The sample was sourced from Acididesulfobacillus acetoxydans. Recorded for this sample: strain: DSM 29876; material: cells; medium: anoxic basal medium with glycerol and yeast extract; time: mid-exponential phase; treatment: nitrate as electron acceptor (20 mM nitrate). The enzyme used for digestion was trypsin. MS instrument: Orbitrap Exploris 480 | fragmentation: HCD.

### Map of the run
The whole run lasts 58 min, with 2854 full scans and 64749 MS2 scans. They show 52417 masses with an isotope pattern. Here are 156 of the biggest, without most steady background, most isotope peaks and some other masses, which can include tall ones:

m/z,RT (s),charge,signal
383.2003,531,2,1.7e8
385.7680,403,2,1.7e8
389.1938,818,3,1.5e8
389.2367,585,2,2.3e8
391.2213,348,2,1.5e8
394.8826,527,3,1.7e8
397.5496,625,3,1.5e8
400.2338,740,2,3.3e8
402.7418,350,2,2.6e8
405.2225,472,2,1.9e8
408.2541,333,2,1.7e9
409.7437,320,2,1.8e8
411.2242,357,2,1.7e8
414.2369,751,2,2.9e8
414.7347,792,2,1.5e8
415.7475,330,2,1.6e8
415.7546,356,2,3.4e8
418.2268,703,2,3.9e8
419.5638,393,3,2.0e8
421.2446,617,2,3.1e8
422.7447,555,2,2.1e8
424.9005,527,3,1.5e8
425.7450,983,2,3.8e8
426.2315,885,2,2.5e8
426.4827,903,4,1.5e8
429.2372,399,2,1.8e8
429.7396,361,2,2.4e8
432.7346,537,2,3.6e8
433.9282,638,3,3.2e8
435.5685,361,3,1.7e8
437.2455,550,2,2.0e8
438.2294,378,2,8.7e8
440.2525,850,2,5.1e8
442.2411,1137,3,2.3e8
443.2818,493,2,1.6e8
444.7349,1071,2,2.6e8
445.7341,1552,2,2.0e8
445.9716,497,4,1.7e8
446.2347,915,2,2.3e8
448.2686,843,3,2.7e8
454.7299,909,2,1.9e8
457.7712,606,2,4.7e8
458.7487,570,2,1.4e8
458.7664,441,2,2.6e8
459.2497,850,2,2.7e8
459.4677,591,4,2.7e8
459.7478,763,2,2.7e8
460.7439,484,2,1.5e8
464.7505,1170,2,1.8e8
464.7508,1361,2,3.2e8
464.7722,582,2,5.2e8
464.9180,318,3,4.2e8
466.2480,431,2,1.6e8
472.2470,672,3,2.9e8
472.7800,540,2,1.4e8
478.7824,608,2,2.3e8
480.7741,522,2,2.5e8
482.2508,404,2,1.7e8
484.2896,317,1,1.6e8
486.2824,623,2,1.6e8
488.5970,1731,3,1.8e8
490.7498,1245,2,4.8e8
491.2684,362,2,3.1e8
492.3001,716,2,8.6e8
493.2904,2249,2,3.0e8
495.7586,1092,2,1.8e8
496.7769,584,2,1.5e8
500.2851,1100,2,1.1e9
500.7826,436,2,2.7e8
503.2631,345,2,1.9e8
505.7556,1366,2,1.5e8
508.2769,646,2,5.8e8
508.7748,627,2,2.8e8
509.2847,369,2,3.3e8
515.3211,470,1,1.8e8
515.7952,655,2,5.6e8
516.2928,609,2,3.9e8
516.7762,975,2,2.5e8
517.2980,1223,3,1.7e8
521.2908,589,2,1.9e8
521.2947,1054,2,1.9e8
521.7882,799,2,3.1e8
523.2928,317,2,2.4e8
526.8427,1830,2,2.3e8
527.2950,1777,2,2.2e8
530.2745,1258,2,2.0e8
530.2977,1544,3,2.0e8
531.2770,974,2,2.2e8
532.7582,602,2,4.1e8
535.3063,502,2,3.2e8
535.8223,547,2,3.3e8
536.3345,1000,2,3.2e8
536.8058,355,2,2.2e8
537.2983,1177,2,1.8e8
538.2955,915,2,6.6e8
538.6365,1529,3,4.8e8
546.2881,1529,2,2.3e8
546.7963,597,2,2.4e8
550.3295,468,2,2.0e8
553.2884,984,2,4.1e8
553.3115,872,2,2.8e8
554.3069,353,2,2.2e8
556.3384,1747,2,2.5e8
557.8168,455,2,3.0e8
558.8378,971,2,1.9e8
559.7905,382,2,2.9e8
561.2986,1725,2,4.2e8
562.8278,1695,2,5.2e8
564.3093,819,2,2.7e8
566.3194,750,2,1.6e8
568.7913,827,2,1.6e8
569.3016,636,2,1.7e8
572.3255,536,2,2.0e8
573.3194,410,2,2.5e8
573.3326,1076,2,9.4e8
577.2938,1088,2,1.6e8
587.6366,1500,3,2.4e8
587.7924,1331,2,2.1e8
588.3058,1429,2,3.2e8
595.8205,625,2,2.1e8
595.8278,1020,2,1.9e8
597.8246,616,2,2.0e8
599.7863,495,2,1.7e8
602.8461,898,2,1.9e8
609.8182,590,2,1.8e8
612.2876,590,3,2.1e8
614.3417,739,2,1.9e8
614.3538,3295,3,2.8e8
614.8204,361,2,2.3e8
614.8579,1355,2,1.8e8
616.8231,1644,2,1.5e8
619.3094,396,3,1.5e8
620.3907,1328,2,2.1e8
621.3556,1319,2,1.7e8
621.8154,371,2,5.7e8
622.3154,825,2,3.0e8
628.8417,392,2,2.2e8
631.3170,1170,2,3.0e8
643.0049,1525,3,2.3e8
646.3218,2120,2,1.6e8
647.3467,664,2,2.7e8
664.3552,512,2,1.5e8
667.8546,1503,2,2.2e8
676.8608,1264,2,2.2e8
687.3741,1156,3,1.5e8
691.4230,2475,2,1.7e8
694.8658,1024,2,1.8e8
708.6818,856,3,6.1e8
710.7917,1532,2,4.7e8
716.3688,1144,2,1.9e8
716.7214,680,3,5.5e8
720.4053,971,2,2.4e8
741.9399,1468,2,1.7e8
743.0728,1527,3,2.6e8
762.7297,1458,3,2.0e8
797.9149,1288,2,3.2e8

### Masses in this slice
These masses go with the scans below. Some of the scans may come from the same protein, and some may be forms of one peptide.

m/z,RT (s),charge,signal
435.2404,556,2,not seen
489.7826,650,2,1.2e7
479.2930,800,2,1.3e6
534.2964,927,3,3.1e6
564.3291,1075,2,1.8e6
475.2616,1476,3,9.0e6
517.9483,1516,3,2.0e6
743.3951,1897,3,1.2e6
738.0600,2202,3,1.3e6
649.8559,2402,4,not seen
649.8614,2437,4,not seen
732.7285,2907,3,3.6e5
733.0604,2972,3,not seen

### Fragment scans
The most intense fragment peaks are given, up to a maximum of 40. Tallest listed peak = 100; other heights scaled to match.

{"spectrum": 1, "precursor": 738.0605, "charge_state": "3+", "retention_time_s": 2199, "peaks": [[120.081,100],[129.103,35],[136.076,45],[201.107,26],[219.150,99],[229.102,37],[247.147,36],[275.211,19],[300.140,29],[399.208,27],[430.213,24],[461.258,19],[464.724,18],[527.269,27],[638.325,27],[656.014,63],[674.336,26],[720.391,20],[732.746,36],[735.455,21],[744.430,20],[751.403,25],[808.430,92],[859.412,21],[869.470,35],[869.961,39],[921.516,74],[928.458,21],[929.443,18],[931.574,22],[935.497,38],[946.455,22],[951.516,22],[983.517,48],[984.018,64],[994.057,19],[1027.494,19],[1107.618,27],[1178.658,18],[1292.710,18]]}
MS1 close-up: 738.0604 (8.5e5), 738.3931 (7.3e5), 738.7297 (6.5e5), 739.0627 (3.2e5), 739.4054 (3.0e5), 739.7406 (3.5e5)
Peak labels:
ion	m/z
F immonium	120.08
y1-H2O	129.10
internal-PM-CO	201.11
a2	219.15
internal-PM	229.10
b2	247.15
y2	275.21
internal-PMA	300.14
internal-PMAV	399.21
internal-MAVQ	430.21
y8++	461.26
internal-PMAVQ	527.27
y5	638.33
y18+++	656.01
internal-PMAVQF	674.34
y13++	720.39
y7-CH4SO	744.43
y6	751.40
y7	808.43
y16++	869.47
y8	921.52
y18-CH4SO++	951.52
y18++	983.52
y18++ iso1	984.02
y10	1107.62
y11	1178.66
y12	1292.71
Top hit: VFPMAVQFNASVIGLTM(ox)DKK (0.99)
Source protein: Dihydropteroate synthase, DHPS (DEACI_1300, A0A8S0XC08)

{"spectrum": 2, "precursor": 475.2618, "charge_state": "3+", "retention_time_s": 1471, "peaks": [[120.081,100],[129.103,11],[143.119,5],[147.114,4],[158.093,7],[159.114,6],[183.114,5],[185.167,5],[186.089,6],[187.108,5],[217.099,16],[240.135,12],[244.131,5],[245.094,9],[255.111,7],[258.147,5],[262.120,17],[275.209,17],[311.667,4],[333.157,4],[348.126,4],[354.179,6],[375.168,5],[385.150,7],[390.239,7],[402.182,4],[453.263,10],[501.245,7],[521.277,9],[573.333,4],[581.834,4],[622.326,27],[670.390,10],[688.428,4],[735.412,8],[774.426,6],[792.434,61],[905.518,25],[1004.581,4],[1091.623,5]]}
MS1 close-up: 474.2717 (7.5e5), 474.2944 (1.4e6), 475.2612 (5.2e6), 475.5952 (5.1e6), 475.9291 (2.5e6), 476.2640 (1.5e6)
Peak labels:
ion	m/z
F immonium	120.08
y1-H2O	129.10
y1	147.11
internal-NA-CO	158.09
internal-NA	186.09
y3-NH3++	187.11
internal-ASV-H2O	240.14
internal-DK	244.13
b2-NH3	245.09
internal-ASV	258.15
b2	262.12
y2	275.21
y5++	311.67
b3	333.16
internal-TMD	348.13
y3	390.24
b4-H2O	402.18
y8++	453.26
b5-H2O	501.25
y4	521.28
y11++	581.83
y5	622.33
y6	735.41
y7-H2O	774.43
y7	792.43
y8	905.52
y9	1004.58
y10	1091.62
Top hit: FNASVIGLTMDKK (0.99)
Source protein: Dihydropteroate synthase, DHPS (DEACI_1300, A0A8S0XC08)

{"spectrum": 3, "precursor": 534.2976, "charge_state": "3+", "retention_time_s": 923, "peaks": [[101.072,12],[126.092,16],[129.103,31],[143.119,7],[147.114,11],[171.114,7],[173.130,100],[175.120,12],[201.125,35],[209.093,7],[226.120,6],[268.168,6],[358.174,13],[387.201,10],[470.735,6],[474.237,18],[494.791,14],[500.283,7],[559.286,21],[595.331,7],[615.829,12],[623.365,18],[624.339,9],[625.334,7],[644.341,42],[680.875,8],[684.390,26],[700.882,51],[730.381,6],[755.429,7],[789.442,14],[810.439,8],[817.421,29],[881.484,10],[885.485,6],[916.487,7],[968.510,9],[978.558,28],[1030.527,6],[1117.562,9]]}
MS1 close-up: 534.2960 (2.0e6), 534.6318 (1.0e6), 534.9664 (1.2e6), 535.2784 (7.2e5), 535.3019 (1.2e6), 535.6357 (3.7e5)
Peak labels:
ion	m/z
Q immonium	101.07
internal-LG-CO	143.12
internal-LG	171.11
a2	173.13
y1	175.12
b2	201.13
y3	387.20
y4	474.24
y10++	559.29
y11++	615.83
y12++	644.34
y13++	700.88
y6	730.38
y7	817.42
y8	916.49
y9	1030.53
y10	1117.56
Top hit: TVLGLSNVSQKSPDR (0.99)
Source protein: Dihydropteroate synthase, DHPS (DEACI_1300, A0A8S0XC08)

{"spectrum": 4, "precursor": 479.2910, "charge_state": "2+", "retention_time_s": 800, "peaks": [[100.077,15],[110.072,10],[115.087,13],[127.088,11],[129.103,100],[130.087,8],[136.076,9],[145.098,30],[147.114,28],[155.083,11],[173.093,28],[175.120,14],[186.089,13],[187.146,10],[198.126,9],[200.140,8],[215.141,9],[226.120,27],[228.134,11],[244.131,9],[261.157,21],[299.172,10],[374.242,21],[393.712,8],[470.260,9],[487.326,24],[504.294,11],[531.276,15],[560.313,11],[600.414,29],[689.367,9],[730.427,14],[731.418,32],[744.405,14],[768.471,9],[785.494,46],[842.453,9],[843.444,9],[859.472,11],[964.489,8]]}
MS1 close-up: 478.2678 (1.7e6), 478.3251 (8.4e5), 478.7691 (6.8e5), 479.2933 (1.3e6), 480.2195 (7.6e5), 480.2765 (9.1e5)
Peak labels:
ion	m/z
y1-H2O	129.10
y1-NH3	130.09
a2	145.10
y1	147.11
b2-H2O	155.08
b2	173.09
y2-NH3	244.13
y2	261.16
internal-GQI	299.17
y3	374.24
y4	487.33
y5	600.41
y7-NH3	768.47
y7	785.49
Top hit: ATGQILLNK (0.99)
Source protein: Dihydropteroate synthase, DHPS (DEACI_1300, A0A8S0XC08)

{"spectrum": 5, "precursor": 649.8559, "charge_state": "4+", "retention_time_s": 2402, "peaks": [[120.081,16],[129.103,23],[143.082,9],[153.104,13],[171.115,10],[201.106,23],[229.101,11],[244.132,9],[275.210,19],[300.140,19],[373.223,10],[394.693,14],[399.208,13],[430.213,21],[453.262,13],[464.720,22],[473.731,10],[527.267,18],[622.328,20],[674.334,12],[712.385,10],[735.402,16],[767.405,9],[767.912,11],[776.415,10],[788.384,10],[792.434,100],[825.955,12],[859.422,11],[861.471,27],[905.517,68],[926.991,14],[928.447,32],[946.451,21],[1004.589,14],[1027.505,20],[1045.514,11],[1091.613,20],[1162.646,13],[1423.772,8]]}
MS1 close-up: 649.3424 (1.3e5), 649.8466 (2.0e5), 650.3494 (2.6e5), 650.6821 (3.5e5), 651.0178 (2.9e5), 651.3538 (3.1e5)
Peak labels:
ion	m/z
F immonium	120.08
y1-H2O	129.10
internal-AV	171.12
internal-PM-CO	201.11
internal-PM	229.10
internal-DK	244.13
y2	275.21
internal-PMA	300.14
internal-PMAV	399.21
internal-MAVQ	430.21
y8++	453.26
internal-PMAVQ	527.27
y5	622.33
internal-PMAVQF	674.33
y13++	712.39
y6	735.40
y14-H2O++	767.41
y14-NH3++	767.91
y14++	776.42
y7	792.43
y15++	825.96
y16++	861.47
y8	905.52
y17++	926.99
y9	1004.59
y10	1091.61
y11	1162.65
y13	1423.77
Top hit: IERVFPMAVQFNASVIGLTMDKK selected as M+2 (0.99)
Source protein: Dihydropteroate synthase, DHPS (DEACI_1300, A0A8S0XC08)

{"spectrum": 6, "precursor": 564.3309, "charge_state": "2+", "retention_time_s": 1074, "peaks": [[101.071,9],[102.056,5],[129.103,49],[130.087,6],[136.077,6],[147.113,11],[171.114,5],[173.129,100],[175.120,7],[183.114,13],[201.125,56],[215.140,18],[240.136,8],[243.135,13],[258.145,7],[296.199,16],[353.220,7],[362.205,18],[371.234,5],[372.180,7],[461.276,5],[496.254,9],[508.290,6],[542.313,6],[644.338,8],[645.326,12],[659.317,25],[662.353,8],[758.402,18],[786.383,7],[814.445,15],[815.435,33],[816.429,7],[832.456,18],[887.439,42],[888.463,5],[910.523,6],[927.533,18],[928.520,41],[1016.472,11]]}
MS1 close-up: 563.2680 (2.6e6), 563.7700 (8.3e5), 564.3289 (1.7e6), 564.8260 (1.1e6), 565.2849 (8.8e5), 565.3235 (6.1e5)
Peak labels: no ion series assigned
Top hit: no confident match

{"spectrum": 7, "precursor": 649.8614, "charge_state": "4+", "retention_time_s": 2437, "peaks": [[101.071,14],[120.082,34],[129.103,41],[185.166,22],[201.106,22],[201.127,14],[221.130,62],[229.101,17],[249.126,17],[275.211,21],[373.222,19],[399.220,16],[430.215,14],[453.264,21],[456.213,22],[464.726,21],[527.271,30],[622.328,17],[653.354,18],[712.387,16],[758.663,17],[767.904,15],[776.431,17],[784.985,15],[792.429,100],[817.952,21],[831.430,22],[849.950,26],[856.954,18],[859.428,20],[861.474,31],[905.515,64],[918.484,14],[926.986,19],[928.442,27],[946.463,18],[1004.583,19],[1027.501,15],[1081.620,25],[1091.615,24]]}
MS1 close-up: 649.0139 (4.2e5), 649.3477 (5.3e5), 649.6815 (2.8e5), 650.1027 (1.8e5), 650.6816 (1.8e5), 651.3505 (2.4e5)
Peak labels:
ion	m/z
Q immonium	101.07
F immonium	120.08
y1-H2O	129.10
internal-PM-CO	201.11
internal-PM	229.10
y2	275.21
internal-MAVQ	430.22
y8++	453.26
y5	622.33
y13++	712.39
y14-NH3++	767.90
y7	792.43
y16++	861.47
y8	905.52
y17-NH3++	918.48
y17++	926.99
y9	1004.58
y10	1091.62
Top hit: IERVFPMAVQFNASVIGLTMDKK selected as M+2 (0.90)
Source protein: Dihydropteroate synthase, DHPS (DEACI_1300, A0A8S0XC08)

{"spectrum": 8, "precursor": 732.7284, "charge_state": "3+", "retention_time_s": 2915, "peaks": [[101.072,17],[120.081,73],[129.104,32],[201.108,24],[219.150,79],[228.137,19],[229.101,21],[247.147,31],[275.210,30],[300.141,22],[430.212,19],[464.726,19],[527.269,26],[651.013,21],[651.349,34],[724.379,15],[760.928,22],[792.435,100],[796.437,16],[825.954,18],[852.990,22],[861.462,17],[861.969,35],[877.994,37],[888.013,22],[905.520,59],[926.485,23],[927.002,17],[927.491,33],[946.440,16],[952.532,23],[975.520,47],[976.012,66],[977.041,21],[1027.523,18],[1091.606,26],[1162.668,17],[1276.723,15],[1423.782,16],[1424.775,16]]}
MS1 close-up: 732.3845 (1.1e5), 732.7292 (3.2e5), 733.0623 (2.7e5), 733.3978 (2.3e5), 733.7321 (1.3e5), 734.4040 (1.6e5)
Relative to scan 1, this peptide measures about 16.00 Da lighter. Recurring here: scan 1's b2 and y2. Shifted by that mass: that scan's y7 to 792.44, y8 to 905.52, y10 to 1091.61, y11 to 1162.67, y12 to 1276.72.
Peak labels:
ion	m/z
Q immonium	101.07
F immonium	120.08
y1-H2O	129.10
internal-PM-CO	201.11
a2	219.15
internal-VQ	228.14
internal-PM	229.10
b2	247.15
y2	275.21
internal-PMA	300.14
internal-MAVQ	430.21
internal-PMAVQ	527.27
y7	792.44
y15++	825.95
y16++	861.46
y8	905.52
y17++	927.00
y18++	975.52
y10	1091.61
y11	1162.67
y12	1276.72
y13	1423.78
y13 iso1	1424.78
Top hit: VFPMAVQFNASVIGLTMDKK (0.99)
Source protein: Dihydropteroate synthase, DHPS (DEACI_1300, A0A8S0XC08)

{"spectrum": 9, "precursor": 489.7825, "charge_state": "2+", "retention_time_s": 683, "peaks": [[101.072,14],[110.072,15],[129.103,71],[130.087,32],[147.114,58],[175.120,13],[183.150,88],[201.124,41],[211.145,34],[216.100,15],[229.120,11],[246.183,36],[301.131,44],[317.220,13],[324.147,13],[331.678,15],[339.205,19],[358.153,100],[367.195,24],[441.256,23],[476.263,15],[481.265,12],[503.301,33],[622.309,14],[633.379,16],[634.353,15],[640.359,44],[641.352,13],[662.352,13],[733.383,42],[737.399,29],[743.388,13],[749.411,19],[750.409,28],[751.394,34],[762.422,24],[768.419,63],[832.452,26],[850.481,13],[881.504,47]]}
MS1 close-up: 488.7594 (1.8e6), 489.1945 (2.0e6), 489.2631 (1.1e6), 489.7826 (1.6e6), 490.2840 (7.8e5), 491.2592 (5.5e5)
Peak labels:
ion	m/z
Q immonium	101.07
H immonium	110.07
y1-H2O	129.10
y1-NH3	130.09
y1	147.11
a2	183.15
b2	211.15
y2	246.18
y3	317.22
internal-HW	324.15
b5++	331.68
b3	339.21
b6++	367.20
y7++	441.26
b4	476.26
p-NH3++	481.27
y4	503.30
a5	634.35
y5	640.36
b5	662.35
b6	733.38
y6-NH3	751.39
y6	768.42
b7	832.45
y7	881.50
Top hit: PLQHWAVK (0.99)
Source protein: Dihydropteroate synthase, DHPS (DEACI_1300, A0A8S0XC08)

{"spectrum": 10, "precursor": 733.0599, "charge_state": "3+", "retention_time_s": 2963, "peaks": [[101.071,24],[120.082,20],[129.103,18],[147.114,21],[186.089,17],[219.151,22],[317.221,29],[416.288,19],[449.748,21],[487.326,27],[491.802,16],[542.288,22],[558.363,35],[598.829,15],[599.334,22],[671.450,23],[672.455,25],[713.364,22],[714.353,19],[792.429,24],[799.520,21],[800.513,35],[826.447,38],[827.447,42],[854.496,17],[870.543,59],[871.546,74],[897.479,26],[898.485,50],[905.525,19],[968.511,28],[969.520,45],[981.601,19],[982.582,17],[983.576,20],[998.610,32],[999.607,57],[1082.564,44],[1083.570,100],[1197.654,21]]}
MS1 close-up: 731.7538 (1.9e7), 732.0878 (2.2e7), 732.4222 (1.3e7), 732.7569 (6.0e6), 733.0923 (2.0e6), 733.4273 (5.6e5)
Peak labels:
ion	m/z
Q immonium	101.07
F immonium	120.08
y1-H2O	129.10
y1	147.11
a2	219.15
y7	792.43
y8	905.53
Top hit: VFPMAVQFNASVIGLTMDKK selected as M+1 (0.30) or VFPMAVQFN(deam)ASVIGLTMDKK (0.15) or VFPMAVQ(deam)FNASVIGLTMDKK (0.10)
Source protein: Dihydropteroate synthase, DHPS (DEACI_1300, A0A8S0XC08), if the peptide is right

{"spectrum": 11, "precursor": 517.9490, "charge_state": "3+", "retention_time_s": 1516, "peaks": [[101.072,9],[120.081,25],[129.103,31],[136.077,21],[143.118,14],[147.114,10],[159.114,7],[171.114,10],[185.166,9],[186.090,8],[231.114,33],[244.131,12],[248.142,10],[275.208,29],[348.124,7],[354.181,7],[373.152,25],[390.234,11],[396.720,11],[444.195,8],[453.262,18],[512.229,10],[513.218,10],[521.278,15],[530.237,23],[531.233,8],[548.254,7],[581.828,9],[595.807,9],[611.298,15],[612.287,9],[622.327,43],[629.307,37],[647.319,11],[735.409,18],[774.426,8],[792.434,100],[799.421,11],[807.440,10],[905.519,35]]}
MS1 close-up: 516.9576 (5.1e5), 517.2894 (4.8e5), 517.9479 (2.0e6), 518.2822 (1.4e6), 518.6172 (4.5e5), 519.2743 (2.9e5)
Compared with scan 2, the neutral mass is about 128.06 Da heavier. Recurring here: scan 2's y3, y4, y5, y6, y7, y8, y8++ and y11++.
Peak labels:
ion	m/z
a1	101.07
F immonium	120.08
y1-H2O	129.10
internal-IG-CO	143.12
y1	147.11
internal-IG	171.11
internal-NA	186.09
internal-DK	244.13
a2	248.14
y2	275.21
internal-TMD	348.12
b3-NH3	373.15
y3	390.23
y7++	396.72
b4-NH3	444.20
y8++	453.26
y4	521.28
b5-H2O	530.24
b5	548.25
y11++	581.83
y5	622.33
b6-H2O	629.31
b6	647.32
y6	735.41
y7-H2O	774.43
y7	792.43
b8-H2O	799.42
y8	905.52
Top hit: QFNASVIGLTMDKK (0.99)
Source protein: Dihydropteroate synthase, DHPS (DEACI_1300, A0A8S0XC08)

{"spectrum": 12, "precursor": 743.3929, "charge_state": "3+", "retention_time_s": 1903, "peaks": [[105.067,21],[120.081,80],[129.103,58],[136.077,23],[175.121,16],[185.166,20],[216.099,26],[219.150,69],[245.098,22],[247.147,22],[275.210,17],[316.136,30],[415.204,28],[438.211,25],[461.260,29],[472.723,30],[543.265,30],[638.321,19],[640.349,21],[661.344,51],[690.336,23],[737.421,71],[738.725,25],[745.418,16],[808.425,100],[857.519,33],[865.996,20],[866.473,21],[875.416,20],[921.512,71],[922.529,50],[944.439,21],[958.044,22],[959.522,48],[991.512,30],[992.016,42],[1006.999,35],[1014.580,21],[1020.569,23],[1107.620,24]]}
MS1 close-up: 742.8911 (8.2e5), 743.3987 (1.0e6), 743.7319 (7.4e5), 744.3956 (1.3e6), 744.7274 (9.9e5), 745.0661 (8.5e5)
Compared with scan 1, the neutral mass is about 16.00 Da heavier. Shared peaks include scan 1's b2, y2, y5, y7, y8, y8++ and y10. Shifted by that mass, divided by the ion's charge: that scan's y18++ to 991.51.
Peak labels:
ion	m/z
F immonium	120.08
y1-H2O	129.10
a2	219.15
b2	247.15
y2	275.21
internal-PM(ox)A	316.14
internal-PM(ox)AV	415.20
y8++	461.26
internal-PM(ox)AVQ	543.27
y5	638.32
b6	661.34
internal-PM(ox)AVQF	690.34
y7	808.43
y8-CH4SO	857.52
y8	921.51
y18++	991.51
y18++ iso1	992.02
y9	1020.57
y10	1107.62
Top hit: VFPM(ox)AVQFNASVIGLTM(ox)DKK (0.90)
Source protein: Dihydropteroate synthase, DHPS (DEACI_1300, A0A8S0XC08)

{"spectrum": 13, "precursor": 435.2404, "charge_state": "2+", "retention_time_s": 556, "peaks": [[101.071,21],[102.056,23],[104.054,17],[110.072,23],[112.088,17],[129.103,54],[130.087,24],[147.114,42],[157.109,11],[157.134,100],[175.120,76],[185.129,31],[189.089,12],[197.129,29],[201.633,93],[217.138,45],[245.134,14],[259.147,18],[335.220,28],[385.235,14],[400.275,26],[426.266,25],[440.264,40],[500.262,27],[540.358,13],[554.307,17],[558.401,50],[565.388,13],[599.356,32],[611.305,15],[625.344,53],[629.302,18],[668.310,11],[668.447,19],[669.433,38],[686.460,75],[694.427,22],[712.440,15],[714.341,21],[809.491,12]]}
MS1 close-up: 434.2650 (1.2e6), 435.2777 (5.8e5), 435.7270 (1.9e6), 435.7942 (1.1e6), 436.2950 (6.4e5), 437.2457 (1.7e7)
Peak labels:
ion	m/z
M immonium	104.05
R-NH3 immonium	112.09
y1-H2O	157.11
y1	175.12
a2	217.14
b2	245.13
y4	440.26
y5	554.31
y6	625.34
Top hit: MLANPAPR (0.99)
Source protein: Dihydropteroate synthase, DHPS (DEACI_1300, A0A8S0XC08)
Another precursor seems to contribute: RLPVVER (2+), giving b5 565.39, y5 599.36, b6 694.43, y6 712.44

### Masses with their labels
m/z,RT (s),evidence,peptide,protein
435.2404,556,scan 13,MLANPAPR,"Dihydropteroate synthase, DHPS (A0A8S0XC08)"
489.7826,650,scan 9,PLQHWAVK,"Dihydropteroate synthase, DHPS (A0A8S0XC08)"
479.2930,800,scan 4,ATGQILLNK,"Dihydropteroate synthase, DHPS (A0A8S0XC08)"
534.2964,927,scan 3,TVLGLSNVSQKSPDR,"Dihydropteroate synthase, DHPS (A0A8S0XC08)"
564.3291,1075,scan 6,unlabelled,-
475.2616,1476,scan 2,FNASVIGLTMDKK,"Dihydropteroate synthase, DHPS (A0A8S0XC08)"
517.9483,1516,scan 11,QFNASVIGLTMDKK,"Dihydropteroate synthase, DHPS (A0A8S0XC08)"
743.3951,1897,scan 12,VFPM(ox)AVQFNASVIGLTM(ox)DKK,"Dihydropteroate synthase, DHPS (A0A8S0XC08)"
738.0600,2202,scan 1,VFPMAVQFNASVIGLTM(ox)DKK,"Dihydropteroate synthase, DHPS (A0A8S0XC08)"
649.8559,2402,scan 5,IERVFPMAVQFNASVIGLTMDKK selected as M+2,"Dihydropteroate synthase, DHPS (A0A8S0XC08)"
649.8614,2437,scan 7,IERVFPMAVQFNASVIGLTMDKK selected as M+2,"Dihydropteroate synthase, DHPS (A0A8S0XC08)"
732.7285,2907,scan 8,VFPMAVQFNASVIGLTMDKK,"Dihydropteroate synthase, DHPS (A0A8S0XC08)"
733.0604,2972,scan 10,VFPMAVQFNASVIGLTMDKK selected as M+1 (only a guess),"Dihydropteroate synthase, DHPS (A0A8S0XC08), if the peptide is right"

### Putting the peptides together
- Scans 1, 2, 3, 4, 5, 7, 8, 9, 11, 12 and 13: 8 peptides of Dihydropteroate synthase, DHPS (DEACI_1300, A0A8S0XC08). These scans cover residues 26-33, 107-129, 187-209 and 242-250 of its 264 residues. Scan 10 may belong here too.